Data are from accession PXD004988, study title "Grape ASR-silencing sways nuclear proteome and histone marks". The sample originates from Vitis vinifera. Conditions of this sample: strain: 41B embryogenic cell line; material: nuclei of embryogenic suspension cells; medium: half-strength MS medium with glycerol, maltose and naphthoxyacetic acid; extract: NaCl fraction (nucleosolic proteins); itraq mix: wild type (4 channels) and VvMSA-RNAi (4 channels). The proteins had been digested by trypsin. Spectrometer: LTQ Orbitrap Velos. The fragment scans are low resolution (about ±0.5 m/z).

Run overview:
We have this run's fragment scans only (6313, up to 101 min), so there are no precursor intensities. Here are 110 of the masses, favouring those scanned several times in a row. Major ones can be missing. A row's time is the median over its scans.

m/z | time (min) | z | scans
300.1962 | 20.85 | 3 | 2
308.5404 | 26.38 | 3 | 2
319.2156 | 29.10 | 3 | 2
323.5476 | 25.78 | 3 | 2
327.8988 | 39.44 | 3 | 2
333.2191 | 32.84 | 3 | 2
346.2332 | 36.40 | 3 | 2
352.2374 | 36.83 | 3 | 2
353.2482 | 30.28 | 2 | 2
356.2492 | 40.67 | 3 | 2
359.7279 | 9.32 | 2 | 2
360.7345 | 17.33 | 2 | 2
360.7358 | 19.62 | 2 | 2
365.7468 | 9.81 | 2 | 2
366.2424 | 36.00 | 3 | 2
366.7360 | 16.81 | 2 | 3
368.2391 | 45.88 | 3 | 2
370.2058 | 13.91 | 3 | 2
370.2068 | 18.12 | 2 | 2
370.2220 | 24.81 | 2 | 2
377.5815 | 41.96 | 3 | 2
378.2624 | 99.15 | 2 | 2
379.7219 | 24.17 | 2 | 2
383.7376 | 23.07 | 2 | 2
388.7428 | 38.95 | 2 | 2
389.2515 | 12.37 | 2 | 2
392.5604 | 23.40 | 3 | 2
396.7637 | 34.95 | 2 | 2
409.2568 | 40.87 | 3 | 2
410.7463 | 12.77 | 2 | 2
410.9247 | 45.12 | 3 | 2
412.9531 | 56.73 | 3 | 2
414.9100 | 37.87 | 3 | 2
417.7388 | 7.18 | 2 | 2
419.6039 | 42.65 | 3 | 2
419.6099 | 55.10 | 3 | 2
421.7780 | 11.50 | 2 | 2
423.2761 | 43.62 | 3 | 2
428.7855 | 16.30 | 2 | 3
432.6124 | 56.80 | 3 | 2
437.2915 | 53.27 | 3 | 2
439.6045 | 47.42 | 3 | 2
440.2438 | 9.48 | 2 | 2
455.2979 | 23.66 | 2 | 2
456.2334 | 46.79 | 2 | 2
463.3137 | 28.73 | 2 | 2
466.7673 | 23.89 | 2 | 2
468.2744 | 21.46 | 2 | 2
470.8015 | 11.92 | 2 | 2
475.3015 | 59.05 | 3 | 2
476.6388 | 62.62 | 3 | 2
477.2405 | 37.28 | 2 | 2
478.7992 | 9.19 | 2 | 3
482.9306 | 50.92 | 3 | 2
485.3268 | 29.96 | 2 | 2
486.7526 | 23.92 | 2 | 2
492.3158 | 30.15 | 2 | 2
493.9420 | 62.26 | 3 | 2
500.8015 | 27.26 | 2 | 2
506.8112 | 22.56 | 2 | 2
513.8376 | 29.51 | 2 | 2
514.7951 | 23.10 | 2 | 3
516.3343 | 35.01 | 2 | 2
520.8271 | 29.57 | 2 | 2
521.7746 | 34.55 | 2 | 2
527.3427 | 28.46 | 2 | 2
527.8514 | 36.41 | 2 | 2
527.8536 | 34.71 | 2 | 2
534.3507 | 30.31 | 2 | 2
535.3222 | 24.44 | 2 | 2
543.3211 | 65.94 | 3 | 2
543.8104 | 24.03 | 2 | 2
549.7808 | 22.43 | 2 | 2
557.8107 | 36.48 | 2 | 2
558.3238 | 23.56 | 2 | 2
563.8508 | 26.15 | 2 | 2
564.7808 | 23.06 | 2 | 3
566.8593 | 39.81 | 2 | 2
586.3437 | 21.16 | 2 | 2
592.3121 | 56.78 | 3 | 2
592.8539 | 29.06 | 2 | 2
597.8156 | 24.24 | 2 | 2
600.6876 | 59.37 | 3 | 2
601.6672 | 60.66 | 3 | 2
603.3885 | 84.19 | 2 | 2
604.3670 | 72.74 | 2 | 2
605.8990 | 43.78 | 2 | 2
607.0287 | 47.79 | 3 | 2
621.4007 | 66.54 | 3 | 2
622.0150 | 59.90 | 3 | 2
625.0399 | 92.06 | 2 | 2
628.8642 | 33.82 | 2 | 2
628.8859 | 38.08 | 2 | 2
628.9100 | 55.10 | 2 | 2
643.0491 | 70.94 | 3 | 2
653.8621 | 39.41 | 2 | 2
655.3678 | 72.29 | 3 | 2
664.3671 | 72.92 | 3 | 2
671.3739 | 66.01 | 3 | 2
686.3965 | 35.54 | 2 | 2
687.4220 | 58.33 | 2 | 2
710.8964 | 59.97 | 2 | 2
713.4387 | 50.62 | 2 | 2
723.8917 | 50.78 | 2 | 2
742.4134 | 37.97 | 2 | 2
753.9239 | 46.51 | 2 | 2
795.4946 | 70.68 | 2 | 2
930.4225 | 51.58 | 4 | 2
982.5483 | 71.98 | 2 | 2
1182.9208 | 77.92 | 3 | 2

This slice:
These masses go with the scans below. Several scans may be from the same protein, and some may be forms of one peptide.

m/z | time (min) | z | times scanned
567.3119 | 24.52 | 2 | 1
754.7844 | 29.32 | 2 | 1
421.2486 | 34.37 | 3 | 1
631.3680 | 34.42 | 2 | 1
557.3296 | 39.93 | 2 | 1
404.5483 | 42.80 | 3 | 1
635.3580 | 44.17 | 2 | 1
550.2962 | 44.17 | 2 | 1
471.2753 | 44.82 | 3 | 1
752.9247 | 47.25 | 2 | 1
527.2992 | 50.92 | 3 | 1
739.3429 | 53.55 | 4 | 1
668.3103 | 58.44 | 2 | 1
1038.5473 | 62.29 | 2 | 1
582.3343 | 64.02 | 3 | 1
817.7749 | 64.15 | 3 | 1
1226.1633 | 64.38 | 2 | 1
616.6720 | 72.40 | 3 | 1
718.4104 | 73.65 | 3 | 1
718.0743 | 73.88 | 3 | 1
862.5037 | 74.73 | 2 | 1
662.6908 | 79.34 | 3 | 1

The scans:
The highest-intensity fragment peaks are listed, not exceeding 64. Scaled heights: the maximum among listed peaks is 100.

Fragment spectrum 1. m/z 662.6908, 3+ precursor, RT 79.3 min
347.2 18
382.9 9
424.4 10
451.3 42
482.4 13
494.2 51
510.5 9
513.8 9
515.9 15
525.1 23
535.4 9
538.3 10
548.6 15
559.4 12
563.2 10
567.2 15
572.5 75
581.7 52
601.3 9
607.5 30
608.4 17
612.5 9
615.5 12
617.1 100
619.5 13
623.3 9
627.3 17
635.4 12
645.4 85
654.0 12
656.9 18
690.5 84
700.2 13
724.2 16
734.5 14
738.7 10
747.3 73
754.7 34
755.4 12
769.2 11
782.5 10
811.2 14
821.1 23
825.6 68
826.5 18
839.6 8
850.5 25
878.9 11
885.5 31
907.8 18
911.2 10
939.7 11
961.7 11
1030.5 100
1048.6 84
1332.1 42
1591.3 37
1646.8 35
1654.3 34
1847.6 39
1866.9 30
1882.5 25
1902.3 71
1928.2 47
Plausible peptides:
1. (itraq8)-QSVDLNSIAFLFDGR (0.99)
Labelled peaks:
b9^2+: 617.1
b10^2+: 690.5
b7: 1048.6
b8-18^2+: 572.5
b11^2+: 747.3
y7: 825.6
b8^2+: 581.7
y4: 494.2
y6: 754.7
y5: 607.5
b7^2+: 525.1
y3: 347.2
y7 iso1: 826.5
parent-18^3+: 656.9
y11^2+: 627.3
b7-18^2+: 515.9
b4: 734.5
b3: 619.5
b6: 961.7
b5^2+: 424.4

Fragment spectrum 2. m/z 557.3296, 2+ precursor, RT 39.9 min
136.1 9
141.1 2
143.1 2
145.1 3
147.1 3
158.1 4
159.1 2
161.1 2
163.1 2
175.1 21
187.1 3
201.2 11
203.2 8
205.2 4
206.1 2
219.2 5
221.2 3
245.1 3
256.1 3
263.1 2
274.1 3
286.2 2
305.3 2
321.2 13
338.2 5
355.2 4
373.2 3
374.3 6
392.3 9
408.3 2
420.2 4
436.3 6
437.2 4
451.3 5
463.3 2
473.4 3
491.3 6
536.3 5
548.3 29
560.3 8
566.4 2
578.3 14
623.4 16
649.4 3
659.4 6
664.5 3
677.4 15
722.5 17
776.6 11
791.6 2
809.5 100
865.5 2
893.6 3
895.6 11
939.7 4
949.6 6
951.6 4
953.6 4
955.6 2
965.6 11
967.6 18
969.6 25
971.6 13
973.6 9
Plausible peptides:
1. (itraq8)-SVSVVYR (0.99)
Labelled peaks:
parent-18^2+: 548.3
y1: 175.1
y6: 722.5
y5: 623.4
b4: 677.4
b3: 578.3
y2-17: 321.2
b5: 776.6
b1: 392.3
Imm-Y: 136.1
b3-18: 560.3
b2: 491.3
b4-18: 659.4
y4: 536.3
y2: 338.2
b6: 939.7
y1-17: 158.1
y3: 437.2
y3-17: 420.2
b2-18: 473.4
a4: 649.4
a2: 463.3

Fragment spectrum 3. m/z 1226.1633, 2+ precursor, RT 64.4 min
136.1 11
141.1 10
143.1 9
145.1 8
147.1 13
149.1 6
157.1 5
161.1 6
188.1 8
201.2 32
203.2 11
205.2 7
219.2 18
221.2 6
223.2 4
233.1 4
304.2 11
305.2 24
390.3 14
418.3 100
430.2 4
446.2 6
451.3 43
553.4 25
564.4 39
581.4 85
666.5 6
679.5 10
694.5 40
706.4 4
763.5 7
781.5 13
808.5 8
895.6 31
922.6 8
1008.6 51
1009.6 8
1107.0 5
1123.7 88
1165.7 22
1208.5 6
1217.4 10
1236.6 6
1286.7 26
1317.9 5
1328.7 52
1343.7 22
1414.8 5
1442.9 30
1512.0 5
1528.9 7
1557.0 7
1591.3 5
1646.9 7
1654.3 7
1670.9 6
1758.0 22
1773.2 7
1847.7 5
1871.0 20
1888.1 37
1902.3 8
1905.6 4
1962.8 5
Plausible peptides:
1. (itraq8)-LYISNLDYGVSNEDIK(itraq8) (0.99)
Labelled peaks:
b1: 418.3
b7: 1123.7
b2: 581.4
y9: 1328.7
b6: 1008.6
y1: 451.3
b3: 694.5
y2: 564.4
b14: 1888.1
b5: 895.6
b10: 1442.9
b8: 1286.7
a2: 553.4
y8: 1165.7
b9: 1343.7
y13: 1758.0
y14: 1871.0
a1: 390.3
b4: 781.5
Imm-Y: 136.1
parent-18^2+: 1217.4
y3: 679.5
y5: 922.6
y6: 1009.6
y4: 808.5
y11: 1557.0
b4-18: 763.5
a3: 666.5
y12: 1670.9
a10: 1414.8

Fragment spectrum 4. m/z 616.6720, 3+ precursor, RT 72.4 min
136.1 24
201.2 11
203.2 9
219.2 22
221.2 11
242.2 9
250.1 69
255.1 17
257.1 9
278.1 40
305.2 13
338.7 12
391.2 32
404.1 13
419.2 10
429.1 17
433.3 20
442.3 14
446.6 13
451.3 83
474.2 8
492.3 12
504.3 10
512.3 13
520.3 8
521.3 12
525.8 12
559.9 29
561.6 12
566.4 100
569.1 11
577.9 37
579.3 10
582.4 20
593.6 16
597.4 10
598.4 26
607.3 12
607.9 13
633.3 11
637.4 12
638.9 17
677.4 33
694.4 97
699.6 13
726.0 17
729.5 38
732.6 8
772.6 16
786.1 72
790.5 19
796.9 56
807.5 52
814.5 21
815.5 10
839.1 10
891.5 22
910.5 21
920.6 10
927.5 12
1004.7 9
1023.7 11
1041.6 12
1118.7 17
Plausible peptides:
1. NYITYATTLLQDK(itraq8) (0.99)
Labelled peaks:
y2: 566.4
y3: 694.4
y1: 451.3
y11^2+: 786.1
a2: 250.1
y4: 807.5
b2: 278.1
y10^2+: 729.5
b10^2+: 577.9
y3-17: 677.4
b3: 391.2
Imm-Y: 136.1
y1-18: 433.3
y4-17: 790.5
b12^2+: 699.6
b9-18^2+: 512.3
b9^2+: 521.3
b4: 492.3
b9: 1041.6
b5-18: 637.4
y5: 920.6
y8^2+: 597.4
b4-18: 474.2

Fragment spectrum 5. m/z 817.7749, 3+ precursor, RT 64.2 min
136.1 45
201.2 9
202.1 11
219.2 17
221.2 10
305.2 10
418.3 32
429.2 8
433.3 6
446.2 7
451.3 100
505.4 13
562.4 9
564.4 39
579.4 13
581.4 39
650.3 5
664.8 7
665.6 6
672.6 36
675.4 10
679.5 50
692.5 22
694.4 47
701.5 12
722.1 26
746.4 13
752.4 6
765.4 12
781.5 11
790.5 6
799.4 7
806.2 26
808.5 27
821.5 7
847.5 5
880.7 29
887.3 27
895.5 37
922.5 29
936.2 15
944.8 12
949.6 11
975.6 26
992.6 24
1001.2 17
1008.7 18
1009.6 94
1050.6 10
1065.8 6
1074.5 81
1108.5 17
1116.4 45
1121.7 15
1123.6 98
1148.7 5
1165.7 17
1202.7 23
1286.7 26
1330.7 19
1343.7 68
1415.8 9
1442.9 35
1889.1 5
Same neutral mass as scan 3, in a different charge state and at about the same time. The peaks in common include that scan's b10, y1, y2, y3, y4, y5, y6 and y8.
Plausible peptides:
1. (itraq8)-LYISNLDYGVSNEDIK(itraq8) (0.99)
Labelled peaks:
y1: 451.3
b7: 1123.6
y6: 1009.6
b9: 1343.7
y3: 679.5
b3: 694.4
Imm-Y: 136.1
y2: 564.4
b2: 581.4
b5: 895.5
b9^2+: 672.6
b10: 1442.9
b1: 418.3
y5: 922.5
b13^2+: 887.3
y4: 808.5
b10^2+: 722.1
b8: 1286.7
b6: 1008.7
b15^2+: 1001.2
y8: 1165.7
y14^2+: 936.2
y6^2+: 505.4
b11^2+: 765.4
b14^2+: 944.8
b4: 781.5
b7^2+: 562.4
y9^2+: 664.8
y4-18: 790.5
y1-18: 433.3
y8-17: 1148.7

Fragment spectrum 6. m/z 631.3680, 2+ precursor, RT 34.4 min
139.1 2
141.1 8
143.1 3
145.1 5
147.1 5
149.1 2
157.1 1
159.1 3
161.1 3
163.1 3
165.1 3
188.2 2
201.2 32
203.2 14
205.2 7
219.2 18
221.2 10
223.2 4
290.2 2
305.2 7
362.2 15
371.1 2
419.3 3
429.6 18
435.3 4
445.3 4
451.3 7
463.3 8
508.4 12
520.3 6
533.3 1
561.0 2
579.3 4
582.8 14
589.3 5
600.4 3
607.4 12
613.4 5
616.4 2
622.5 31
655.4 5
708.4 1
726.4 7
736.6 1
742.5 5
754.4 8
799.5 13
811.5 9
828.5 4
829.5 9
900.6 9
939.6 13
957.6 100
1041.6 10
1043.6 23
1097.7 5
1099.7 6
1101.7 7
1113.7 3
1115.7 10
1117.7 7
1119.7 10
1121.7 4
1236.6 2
Plausible peptides:
1. (itraq8)-GTGSFGK(itraq8) (0.99)
Labelled peaks:
parent-18^2+: 622.5
b1: 362.2
y5: 799.5
b4: 607.4
y2: 508.4
y6: 900.6
b6: 811.5
b2: 463.3
b5: 754.4
y1: 451.3
a5: 726.4
b3: 520.3
y4: 742.5
b4-18: 589.3
y3: 655.4
a2: 435.3
b2-18: 445.3
a4: 579.3

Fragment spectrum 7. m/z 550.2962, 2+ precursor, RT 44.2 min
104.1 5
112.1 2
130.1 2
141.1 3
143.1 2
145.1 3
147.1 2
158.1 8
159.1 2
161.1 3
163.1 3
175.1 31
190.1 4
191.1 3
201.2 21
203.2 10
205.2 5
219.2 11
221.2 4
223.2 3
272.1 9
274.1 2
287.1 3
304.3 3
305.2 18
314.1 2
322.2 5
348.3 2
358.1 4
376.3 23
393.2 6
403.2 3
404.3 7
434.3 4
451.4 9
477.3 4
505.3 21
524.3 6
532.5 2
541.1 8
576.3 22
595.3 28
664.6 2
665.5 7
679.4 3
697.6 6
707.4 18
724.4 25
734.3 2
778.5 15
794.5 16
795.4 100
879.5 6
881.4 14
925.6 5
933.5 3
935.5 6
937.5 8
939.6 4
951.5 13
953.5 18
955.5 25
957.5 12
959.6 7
Plausible peptides:
1. (itraq8)-AEAMAFR (0.98)
Labelled peaks:
y1: 175.1
y5: 595.3
y6: 724.4
b1: 376.3
b3: 576.3
b2: 505.3
y2-17: 305.2
b4: 707.4
b5: 778.5
y1-17: 158.1
y3: 393.2
y4: 524.3
Imm-M: 104.1
b6: 925.6
y2: 322.2
a2: 477.3
y2-18: 304.3
a4: 679.4
a1: 348.3

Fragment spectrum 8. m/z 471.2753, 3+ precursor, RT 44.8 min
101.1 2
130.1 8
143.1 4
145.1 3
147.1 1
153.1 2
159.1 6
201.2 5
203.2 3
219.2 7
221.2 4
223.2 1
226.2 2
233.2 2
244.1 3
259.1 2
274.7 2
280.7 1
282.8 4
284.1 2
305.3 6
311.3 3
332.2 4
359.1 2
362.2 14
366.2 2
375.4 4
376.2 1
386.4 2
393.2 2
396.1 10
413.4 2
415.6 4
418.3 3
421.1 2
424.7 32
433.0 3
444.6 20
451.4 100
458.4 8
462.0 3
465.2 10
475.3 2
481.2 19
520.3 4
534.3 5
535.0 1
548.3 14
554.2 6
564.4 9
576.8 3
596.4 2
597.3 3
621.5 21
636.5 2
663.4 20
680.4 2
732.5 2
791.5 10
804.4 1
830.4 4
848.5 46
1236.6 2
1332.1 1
Plausible peptides:
1. (itraq8)-GWDQGIK(itraq8) (0.99)
Labelled peaks:
y1: 451.4
b5: 848.5
b5^2+: 424.7
y3: 621.5
b3: 663.4
b6^2+: 481.2
b1: 362.2
b2: 548.3
parent-18^3+: 465.2
b4: 791.5
b4^2+: 396.1
y2: 564.4
Imm-W: 159.1
a2: 520.3
b5-18: 830.4
y4^2+: 375.4
y2^2+: 282.8
y3^2+: 311.3
y5^2+: 433.0

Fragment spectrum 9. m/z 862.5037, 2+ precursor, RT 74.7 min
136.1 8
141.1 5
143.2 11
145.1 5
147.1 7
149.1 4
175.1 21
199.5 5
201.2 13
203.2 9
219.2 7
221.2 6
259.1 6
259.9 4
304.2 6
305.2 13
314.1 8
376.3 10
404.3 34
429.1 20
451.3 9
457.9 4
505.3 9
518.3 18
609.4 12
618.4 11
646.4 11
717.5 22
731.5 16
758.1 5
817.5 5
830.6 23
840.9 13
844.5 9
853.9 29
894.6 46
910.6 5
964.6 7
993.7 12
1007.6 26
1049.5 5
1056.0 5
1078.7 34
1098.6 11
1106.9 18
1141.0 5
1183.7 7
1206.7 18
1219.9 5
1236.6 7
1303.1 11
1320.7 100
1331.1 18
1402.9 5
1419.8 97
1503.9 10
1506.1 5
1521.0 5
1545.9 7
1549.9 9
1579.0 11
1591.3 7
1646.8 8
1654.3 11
Plausible peptides:
1. (itraq8)-VNQAIYLLTTGAR (0.99)
Labelled peaks:
y12: 1320.7
y8: 894.6
y10: 1078.7
y4 or b1: 404.3
y9: 1007.6
b5: 830.6
b4: 717.5
y1: 175.1
b2: 518.3
y11: 1206.7
y7: 731.5
b6: 993.7
b3: 646.4
y6 or a3: 618.4
a1: 376.3
b12: 1549.9
y5: 505.3
Imm-Y: 136.1
b8: 1219.9

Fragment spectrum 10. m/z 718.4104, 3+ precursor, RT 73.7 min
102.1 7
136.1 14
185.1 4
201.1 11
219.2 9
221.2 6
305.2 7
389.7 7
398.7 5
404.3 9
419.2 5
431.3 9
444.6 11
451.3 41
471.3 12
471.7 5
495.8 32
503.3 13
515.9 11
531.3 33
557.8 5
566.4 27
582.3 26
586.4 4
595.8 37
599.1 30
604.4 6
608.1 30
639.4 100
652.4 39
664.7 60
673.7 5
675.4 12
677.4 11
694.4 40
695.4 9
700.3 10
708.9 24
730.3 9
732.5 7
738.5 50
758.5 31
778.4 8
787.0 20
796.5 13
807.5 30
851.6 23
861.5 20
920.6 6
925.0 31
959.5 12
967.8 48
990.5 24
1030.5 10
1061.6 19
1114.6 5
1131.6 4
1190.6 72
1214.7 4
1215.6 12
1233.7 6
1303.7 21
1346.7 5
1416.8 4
Plausible peptides:
1. (itraq8)-NYITYATTLLQDK(itraq8) as its M+1 isotope (0.99)
Labelled peaks:
b9-18^2+: 664.7
y1: 451.3
y3: 694.4
b8-18^2+: 608.1
y4: 807.5
y2: 566.4
b2: 582.3
b12^2+: 851.6
Imm-Y: 136.1
b4: 796.5
b8-17: 1215.6
b5: 959.5
b6^2+: 515.9
b3-18 or y3-17: 677.4
b6: 1030.5
b10^2+: 730.3
y4^2+: 404.3
b4-18: 778.4
y5: 920.6
b4^2+: 398.7
b7-17: 1114.6
b1: 419.2
b8-18: 1214.7
b7: 1131.6

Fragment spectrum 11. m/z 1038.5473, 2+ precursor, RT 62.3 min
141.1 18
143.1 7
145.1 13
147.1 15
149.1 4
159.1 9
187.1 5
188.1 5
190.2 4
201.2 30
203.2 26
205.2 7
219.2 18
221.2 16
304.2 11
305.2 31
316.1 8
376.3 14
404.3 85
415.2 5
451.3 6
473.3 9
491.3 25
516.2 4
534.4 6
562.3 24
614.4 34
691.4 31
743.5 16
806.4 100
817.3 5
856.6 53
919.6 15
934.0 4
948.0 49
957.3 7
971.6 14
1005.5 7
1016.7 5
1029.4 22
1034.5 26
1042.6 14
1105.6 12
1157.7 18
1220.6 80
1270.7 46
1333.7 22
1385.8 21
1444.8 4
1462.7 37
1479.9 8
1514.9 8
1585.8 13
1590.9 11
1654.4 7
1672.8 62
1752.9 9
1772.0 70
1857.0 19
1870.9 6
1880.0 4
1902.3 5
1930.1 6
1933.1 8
Plausible peptides:
1. (itraq8)-VSAEDLDADLEK(itraq8)Y (0.99)
Labelled peaks:
b5: 806.4
b1: 404.3
b9: 1220.6
y12: 1672.8
y4: 856.6
b12^2+: 948.0
y8: 1270.7
b11: 1462.7
y2: 614.4
b4: 691.4
b7: 1034.5
b2: 491.3
b3: 562.3
b10: 1333.7
parent-18^2+: 1029.4
y9: 1385.8
y7: 1157.7
y3: 743.5
b6: 919.6
y6: 1042.6
a1: 376.3
y5: 971.6
y11: 1585.8
b8: 1105.6
b2-18: 473.3
y10: 1514.9
a3: 534.4
b7-18: 1016.7
b11-18: 1444.8

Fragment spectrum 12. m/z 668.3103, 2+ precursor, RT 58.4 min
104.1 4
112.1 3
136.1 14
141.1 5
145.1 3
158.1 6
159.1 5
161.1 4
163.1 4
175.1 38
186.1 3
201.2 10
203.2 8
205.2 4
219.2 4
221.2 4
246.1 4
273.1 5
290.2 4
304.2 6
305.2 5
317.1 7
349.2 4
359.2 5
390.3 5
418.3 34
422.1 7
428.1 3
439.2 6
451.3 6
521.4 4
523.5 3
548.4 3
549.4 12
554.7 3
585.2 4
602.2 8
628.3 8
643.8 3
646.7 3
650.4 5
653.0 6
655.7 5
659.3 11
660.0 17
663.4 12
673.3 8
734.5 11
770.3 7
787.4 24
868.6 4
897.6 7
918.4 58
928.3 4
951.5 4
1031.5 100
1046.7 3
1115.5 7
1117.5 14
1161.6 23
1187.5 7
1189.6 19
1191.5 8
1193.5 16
Plausible peptides:
1. (itraq8)-LMNAYC(mmts)DR (0.99)
Labelled peaks:
y7: 918.4
y1: 175.1
b1: 418.3
y6: 787.4
b7: 1161.6
Imm-Y: 136.1
b3: 663.4
b2: 549.4
b4: 734.5
parent-18^2+: 659.3
y5: 673.3
y4: 602.2
b5: 897.6
y6-17: 770.3
y3-17: 422.1
y1-17: 158.1
y3: 439.2
a1: 390.3
y2-17: 273.1
y2: 290.2
a2: 521.4
y4-17: 585.2
Imm-M: 104.1

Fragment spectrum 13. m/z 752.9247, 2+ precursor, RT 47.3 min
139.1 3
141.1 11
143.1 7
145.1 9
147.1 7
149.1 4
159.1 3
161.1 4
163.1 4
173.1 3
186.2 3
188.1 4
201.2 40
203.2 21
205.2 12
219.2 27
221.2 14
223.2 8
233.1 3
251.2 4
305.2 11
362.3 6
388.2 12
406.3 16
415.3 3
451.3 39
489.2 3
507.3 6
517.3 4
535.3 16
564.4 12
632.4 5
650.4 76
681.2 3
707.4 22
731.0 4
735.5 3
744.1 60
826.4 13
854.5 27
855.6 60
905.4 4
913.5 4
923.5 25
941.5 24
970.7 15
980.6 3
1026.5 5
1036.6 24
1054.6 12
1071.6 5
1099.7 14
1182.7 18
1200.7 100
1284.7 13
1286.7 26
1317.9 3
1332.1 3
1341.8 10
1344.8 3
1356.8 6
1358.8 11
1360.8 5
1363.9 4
Plausible peptides:
1. (itraq8)-TEDGFSIK(itraq8) (0.99)
Labelled peaks:
b3: 650.4
parent-18^2+: 744.1
y5: 855.6
y1: 451.3
b5: 854.5
b6-18: 923.5
b7-18: 1036.6
b6: 941.5
b4: 707.4
b1: 406.3
b2: 535.3
y6: 970.7
y7: 1099.7
a5: 826.4
y2: 564.4
b7: 1054.6
a2: 507.3
a7: 1026.5
b3-18: 632.4
a6: 913.5
b2-18: 517.3

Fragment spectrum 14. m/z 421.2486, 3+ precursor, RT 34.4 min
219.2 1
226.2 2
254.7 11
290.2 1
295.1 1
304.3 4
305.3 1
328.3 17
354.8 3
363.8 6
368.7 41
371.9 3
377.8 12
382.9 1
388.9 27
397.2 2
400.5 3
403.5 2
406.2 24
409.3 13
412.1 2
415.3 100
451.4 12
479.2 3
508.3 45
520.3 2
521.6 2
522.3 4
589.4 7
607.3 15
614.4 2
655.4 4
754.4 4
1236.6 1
The same neutral mass as scan 6, at another charge and at about the same time. Shared peaks include scan 6's b3, b4, b5, y1, y2 and y3.
Plausible peptides:
1. (itraq8)-GTGSFGK(itraq8) (0.98)
Labelled peaks:
parent-18^3+: 415.3
y2: 508.3
b5-18^2+: 368.7
b6^2+: 406.2
y3^2+: 328.3
b4: 607.3
b5^2+: 377.8
y1: 451.4
y2^2+: 254.7
b4-18: 589.4
b4^2+: 304.3
y3: 655.4
b5: 754.4
y5^2+: 400.5
y4^2+: 371.9
b3: 520.3

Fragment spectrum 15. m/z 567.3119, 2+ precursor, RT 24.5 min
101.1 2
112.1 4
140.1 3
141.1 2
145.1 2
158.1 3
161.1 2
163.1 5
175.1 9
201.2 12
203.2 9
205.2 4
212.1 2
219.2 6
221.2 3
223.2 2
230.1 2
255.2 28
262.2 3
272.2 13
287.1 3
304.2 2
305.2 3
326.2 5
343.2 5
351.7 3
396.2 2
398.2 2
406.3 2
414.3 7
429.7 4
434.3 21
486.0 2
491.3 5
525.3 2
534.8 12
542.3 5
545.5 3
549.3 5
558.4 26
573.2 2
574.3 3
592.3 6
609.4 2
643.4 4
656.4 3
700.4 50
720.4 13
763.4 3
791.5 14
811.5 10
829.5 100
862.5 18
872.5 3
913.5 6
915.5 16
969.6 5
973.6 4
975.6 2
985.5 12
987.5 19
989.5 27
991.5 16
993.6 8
Plausible peptides:
1. (itraq8)-EGTQAAPR (0.99)
Labelled peaks:
y7: 700.4
y2-17: 255.2
parent-18^2+: 558.4
b1: 434.3
b6: 862.5
b5: 791.5
y2: 272.2
b4: 720.4
y1: 175.1
y4: 414.3
b3: 592.3
y3: 343.2
y3-17: 326.2
b2: 491.3
y5: 542.3
y6: 643.4
y1-17: 158.1
a5: 763.4
b3-18: 574.3
y5-17: 525.3
a1: 406.3

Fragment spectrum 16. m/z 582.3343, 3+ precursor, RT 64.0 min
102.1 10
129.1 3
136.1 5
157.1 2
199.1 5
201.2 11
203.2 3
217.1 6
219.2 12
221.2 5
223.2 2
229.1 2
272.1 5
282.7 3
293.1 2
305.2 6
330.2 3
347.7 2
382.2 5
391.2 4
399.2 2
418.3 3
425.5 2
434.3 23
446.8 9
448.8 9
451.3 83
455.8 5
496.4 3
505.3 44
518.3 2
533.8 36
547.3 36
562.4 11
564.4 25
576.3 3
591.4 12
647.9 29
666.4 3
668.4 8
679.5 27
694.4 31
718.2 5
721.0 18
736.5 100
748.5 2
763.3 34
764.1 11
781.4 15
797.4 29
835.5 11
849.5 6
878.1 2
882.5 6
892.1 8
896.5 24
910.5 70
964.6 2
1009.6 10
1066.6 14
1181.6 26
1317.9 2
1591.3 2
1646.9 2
Plausible peptides:
1. (itraq8)-ELFSEVGDLK(itraq8) (0.99)
Labelled peaks:
y4: 736.5
y1: 451.3
b5: 910.5
b6^2+: 505.3
b2: 547.3
b7^2+: 533.8
b3: 694.4
y3: 679.5
b8: 1181.6
y2: 564.4
b1: 434.3
b4: 781.4
b7: 1066.6
y5: 835.5
b6: 1009.6
b5-18^2+: 446.8
b5^2+: 455.8
b4^2+: 391.2
y2^2+: 282.7
y5^2+: 418.3
b6-18^2+: 496.4
a3: 666.4
parent-18^3+: 576.3
b3^2+: 347.7
y6: 964.6

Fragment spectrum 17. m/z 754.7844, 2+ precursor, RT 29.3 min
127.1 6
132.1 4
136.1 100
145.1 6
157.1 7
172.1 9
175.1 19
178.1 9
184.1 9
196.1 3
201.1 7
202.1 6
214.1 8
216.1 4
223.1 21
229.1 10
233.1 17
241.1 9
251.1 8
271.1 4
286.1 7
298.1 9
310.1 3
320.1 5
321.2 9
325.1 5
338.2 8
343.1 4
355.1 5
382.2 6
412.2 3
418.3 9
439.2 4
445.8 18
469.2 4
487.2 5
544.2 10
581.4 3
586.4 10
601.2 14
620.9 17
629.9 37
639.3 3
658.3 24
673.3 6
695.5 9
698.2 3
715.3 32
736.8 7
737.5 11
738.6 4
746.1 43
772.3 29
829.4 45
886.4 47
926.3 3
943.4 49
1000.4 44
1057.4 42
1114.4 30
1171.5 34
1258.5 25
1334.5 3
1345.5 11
Plausible peptides:
1. YSSGGGGGGGGGGGGC(mmts)YR (0.99)
Labelled peaks:
y11: 943.4
y10: 886.4
y9: 829.4
y12: 1000.4
parent-18^2+: 746.1
y13: 1057.4
y16^2+: 629.9
y15: 1171.5
y7: 715.3
y14: 1114.4
y8: 772.3
y16: 1258.5
y6: 658.3
a2: 223.1
y1: 175.1
y16-18^2+: 620.9
b2-18: 233.1
y5: 601.2
b10: 737.5
y17: 1345.5
y4: 544.2
y15^2+: 586.4
y2-17 or b3-17: 321.2
b3 or y2: 338.2
b2: 251.1
y1-18: 157.1
y17^2+: 673.3
y3: 487.2
y3-18: 469.2
b10 iso1: 738.6
a3: 310.1
b17: 1334.5
y11-17: 926.3
y7-17: 698.2

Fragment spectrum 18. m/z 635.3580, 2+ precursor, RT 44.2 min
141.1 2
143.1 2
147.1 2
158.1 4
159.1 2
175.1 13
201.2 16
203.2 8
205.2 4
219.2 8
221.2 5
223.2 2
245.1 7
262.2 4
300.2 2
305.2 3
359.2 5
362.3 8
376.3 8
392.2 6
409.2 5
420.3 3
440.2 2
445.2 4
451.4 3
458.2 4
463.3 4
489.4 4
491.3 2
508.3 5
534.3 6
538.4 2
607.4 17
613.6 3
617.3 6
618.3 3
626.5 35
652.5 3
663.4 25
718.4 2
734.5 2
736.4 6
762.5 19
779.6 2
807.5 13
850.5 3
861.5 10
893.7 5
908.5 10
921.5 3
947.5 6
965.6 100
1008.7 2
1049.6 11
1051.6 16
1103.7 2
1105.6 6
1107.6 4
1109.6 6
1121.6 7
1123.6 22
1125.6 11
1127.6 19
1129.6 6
Plausible peptides:
1. (itraq8)-GTAEVVFSR (0.99)
Labelled peaks:
parent-18^2+: 626.5
b4: 663.4
b5: 762.5
y5: 607.4
y1: 175.1
y7: 807.5
y8: 908.5
b6: 861.5
b1: 362.3
y2-17: 245.1
y3-17: 392.2
b3: 534.3
y6: 736.4
y4: 508.3
y3: 409.2
b2: 463.3
b2-18: 445.2
y1-17: 158.1
y2: 262.2
b7: 1008.7
y4-17: 491.3
a5: 734.5
y6-18: 718.4

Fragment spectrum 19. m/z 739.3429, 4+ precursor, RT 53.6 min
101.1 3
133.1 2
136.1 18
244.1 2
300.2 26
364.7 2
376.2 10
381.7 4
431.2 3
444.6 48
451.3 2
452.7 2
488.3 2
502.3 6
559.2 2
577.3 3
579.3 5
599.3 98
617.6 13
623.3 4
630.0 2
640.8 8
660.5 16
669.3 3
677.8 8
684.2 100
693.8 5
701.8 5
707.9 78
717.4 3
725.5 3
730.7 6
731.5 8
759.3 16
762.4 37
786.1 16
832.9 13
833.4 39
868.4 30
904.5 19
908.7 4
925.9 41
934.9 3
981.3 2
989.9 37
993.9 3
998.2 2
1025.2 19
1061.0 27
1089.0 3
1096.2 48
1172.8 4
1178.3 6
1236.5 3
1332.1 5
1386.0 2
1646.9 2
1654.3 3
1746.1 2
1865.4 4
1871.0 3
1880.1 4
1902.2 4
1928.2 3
Plausible peptides:
1. (itraq8)-APETTWQHDM(ox)FADQAAAYPAQAGR as its M+1 isotope (0.40)
2. (itraq8)-APETTW(ox)QHDMFADQAAAYPAQAGR as its M+1 isotope (0.25)
3. (itraq8)-APETTWQH(ox)DMFADQAAAYPAQAGR as its M+1 isotope (0.20)
Labelled peaks (top candidate):
y6: 599.3
b17^2+: 1096.2
b13^2+: 925.9
y8: 833.4
y7: 762.4
b14^2+: 989.9
b12^2+: 868.4
b16^2+: 1061.0
y6^2+: 300.2
b15^2+: 1025.2
y9: 904.5
Imm-Y: 136.1
b10^2+: 759.3
b11^2+: 832.9
b1: 376.2
b18^2+: 1178.3
y5: 502.3
y7^2+: 381.7
y4: 431.2
y19^3+: 717.4
y10^2+: 488.3
b11-18: 1646.9
y9^2+: 452.7

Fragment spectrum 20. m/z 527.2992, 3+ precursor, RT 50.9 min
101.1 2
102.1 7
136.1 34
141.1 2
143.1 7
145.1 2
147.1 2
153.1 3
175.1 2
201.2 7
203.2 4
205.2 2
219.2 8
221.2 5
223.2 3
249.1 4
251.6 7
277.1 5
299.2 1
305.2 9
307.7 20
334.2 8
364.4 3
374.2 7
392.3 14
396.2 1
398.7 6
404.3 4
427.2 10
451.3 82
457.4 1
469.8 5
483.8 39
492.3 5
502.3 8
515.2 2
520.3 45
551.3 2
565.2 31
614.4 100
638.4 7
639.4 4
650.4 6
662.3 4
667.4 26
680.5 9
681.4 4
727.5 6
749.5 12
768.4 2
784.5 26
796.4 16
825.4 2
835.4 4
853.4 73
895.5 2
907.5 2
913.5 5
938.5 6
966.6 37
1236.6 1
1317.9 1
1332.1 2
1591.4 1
Plausible peptides:
1. (itraq8)-SQFEGLYK(itraq8) (0.99)
Labelled peaks:
y2: 614.4
y1: 451.3
b5: 853.4
b2: 520.3
b6^2+: 483.8
b6: 966.6
Imm-Y: 136.1
b7^2+: 565.2
b3: 667.4
y4: 784.5
y2^2+: 307.7
b4: 796.4
b1: 392.3
b5^2+: 427.2
b3^2+: 334.2
b2-18: 502.3
b4^2+: 398.7
b3-17: 650.4
y3: 727.5
y5: 913.5
a2: 492.3
b5-18: 835.4

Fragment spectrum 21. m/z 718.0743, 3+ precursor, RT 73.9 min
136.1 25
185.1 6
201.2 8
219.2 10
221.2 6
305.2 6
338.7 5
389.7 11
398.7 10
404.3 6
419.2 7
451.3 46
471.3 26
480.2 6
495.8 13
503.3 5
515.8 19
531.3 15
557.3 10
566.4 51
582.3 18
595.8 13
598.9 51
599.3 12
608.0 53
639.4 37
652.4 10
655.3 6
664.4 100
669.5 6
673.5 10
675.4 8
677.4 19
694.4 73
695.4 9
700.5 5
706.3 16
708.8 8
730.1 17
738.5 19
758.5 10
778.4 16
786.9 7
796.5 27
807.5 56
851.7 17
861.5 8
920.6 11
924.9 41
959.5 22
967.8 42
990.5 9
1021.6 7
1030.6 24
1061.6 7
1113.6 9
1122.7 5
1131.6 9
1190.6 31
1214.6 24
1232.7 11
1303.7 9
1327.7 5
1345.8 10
Against scan 4, the neutral mass is about 304.21 Da heavier. Recurring here: that scan's y1, y2, y3, y4 and y5. Moved by the same mass, divided by the ion's charge: that scan's b2 to 582.3, b4 to 796.5, b9 to 1345.8, b9^2+ to 673.5, b10^2+ to 730.1.
Plausible peptides:
1. (itraq8)-NYITYATTLLQDK(itraq8) (0.99)
Labelled peaks:
b9-18^2+: 664.4
y3: 694.4
y4: 807.5
b8-18^2+: 608.0
y2: 566.4
y1: 451.3
b4: 796.5
Imm-Y: 136.1
b8-18: 1214.6
b6: 1030.6
b5: 959.5
b6^2+: 515.8
b3-18 or y3-17: 677.4
b2: 582.3
b10^2+: 730.1
b12^2+: 851.7
b4-18: 778.4
y5: 920.6
b8: 1232.7
b4^2+: 398.7
b7-18^2+: 557.3
b9^2+: 673.5
b9: 1345.8
b7: 1131.6
b7-18: 1113.6
b1: 419.2
y6: 1021.6
b5^2+: 480.2
y4^2+: 404.3
b9-18: 1327.7
y7: 1122.7

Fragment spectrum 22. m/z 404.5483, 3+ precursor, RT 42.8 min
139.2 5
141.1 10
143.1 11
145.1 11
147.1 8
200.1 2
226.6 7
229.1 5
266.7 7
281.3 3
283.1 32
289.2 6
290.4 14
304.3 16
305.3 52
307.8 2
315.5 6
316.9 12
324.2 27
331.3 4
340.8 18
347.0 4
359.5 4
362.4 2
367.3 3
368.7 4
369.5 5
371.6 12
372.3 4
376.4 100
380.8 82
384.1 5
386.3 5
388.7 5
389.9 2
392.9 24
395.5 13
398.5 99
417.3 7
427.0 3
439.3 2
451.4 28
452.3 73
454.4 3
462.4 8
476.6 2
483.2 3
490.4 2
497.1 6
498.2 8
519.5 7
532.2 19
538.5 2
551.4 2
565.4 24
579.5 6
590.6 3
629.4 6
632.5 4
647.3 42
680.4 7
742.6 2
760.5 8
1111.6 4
Plausible peptides:
1. (itraq8)-FLDDQNR (0.95)
Labelled peaks:
y6^2+: 380.8
b1: 452.3
y5: 647.3
y5^2+: 324.2
b2: 565.4
y4: 532.2
b3^2+: 340.8
y2^2+: 145.1
y6: 760.5
b5^2+: 462.4
y3: 417.3
y4^2+: 266.7
b6^2+: 519.5
b3: 680.4
y2: 289.2

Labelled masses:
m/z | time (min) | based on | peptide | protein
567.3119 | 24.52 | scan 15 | (itraq8)-EGTQAAPR | Ribosomal protein L37 (A0A438HU93)
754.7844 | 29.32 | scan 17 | YSSGGGGGGGGGGGGC(mmts)YR | Glycine-rich protein 2 (A0A438IIQ5)
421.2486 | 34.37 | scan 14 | (itraq8)-GTGSFGK(itraq8) | Ribosomal protein L37 (A0A438HU93)
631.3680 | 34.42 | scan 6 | (itraq8)-GTGSFGK(itraq8) | Ribosomal protein L37 (A0A438HU93)
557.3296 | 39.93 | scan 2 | (itraq8)-SVSVVYR | DNA repair RAD52-like protein 1, mitochondrial (A0ABY9DVQ2)
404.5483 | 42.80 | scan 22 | (itraq8)-FLDDQNR | Small ribosomal subunit protein uS7 domain-containing protein (A0ABY9CG25)
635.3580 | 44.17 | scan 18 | (itraq8)-GTAEVVFSR | RRM domain-containing protein (A5BY89)
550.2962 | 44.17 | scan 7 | (itraq8)-AEAMAFR | DNA repair RAD52-like protein 1, mitochondrial (A0ABY9DVQ2)
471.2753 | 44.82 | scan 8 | (itraq8)-GWDQGIK(itraq8) | peptidylprolyl isomerase (A0A438DLF3)
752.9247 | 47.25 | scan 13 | (itraq8)-TEDGFSIK(itraq8) | DNA repair RAD52-like protein 1, mitochondrial (A0ABY9DVQ2)
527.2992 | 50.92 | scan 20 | (itraq8)-SQFEGLYK(itraq8) | FKBP12-interacting protein of 37 kDa (A0ABY9DN01)
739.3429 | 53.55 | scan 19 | (itraq8)-APETTWQHDM(ox)FADQAAAYPAQAGR as its M+1 isotope (site uncertain) | RRM domain-containing protein (A5BY89)
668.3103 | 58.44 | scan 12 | (itraq8)-LMNAYC(mmts)DR | Small ubiquitin-related modifier (A0ABY9CVM2)
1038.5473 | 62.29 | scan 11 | (itraq8)-VSAEDLDADLEK(itraq8)Y | RRM domain-containing protein (A5BY89)
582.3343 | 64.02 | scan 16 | (itraq8)-ELFSEVGDLK(itraq8) | RRM domain-containing protein (A5BY89)
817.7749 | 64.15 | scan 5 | (itraq8)-LYISNLDYGVSNEDIK(itraq8) | RRM domain-containing protein (A5BY89)
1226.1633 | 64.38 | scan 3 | (itraq8)-LYISNLDYGVSNEDIK(itraq8) | RRM domain-containing protein (A5BY89)
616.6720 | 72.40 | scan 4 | NYITYATTLLQDK(itraq8) | DNA/RNA-binding protein Alba-like domain-containing protein (A0ABY9DU44)
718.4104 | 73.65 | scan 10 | (itraq8)-NYITYATTLLQDK(itraq8) as its M+1 isotope | DNA/RNA-binding protein Alba-like domain-containing protein (A0ABY9DU44)
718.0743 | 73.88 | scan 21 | (itraq8)-NYITYATTLLQDK(itraq8) | DNA/RNA-binding protein Alba-like domain-containing protein (A0ABY9DU44)
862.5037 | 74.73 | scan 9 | (itraq8)-VNQAIYLLTTGAR | a variant or close relative of Small ribosomal subunit protein uS7 domain-containing protein (A0ABY9CG25)
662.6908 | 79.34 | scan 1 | (itraq8)-QSVDLNSIAFLFDGR | Small ubiquitin-related modifier (A0ABY9CVM2)

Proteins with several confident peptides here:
- Scans 1 and 12: 2 peptides of Small ubiquitin-related modifier (VitviT2T_017829, A0ABY9CVM2). These scans cover residues 48-70 of its 101 residues.
- Scans 2, 7 and 13: 3 peptides of DNA repair RAD52-like protein 1, mitochondrial (VitviT2T_029275, A0ABY9DVQ2). These scans cover residues 86-93, 126-132 and 164-170 of its 188 residues.
- Scans 3, 5, 11, 16, 18 and 19: 5 peptides of RRM domain-containing protein (VITISV_023787, A5BY89). These scans cover residues 56-79, 89-114, 128-136 and 261-273 of its 281 residues.
- Scans 6, 14 and 15: 2 peptides of Ribosomal protein L37 (RPL37A_1, A0A438HU93). These scans cover residues 9-15 and 85-92 of its 100 residues.
- Scans 9 and 22: 2 peptides of Small ribosomal subunit protein uS7 domain-containing protein (VitviT2T_012889, A0ABY9CG25) or of its close relatives.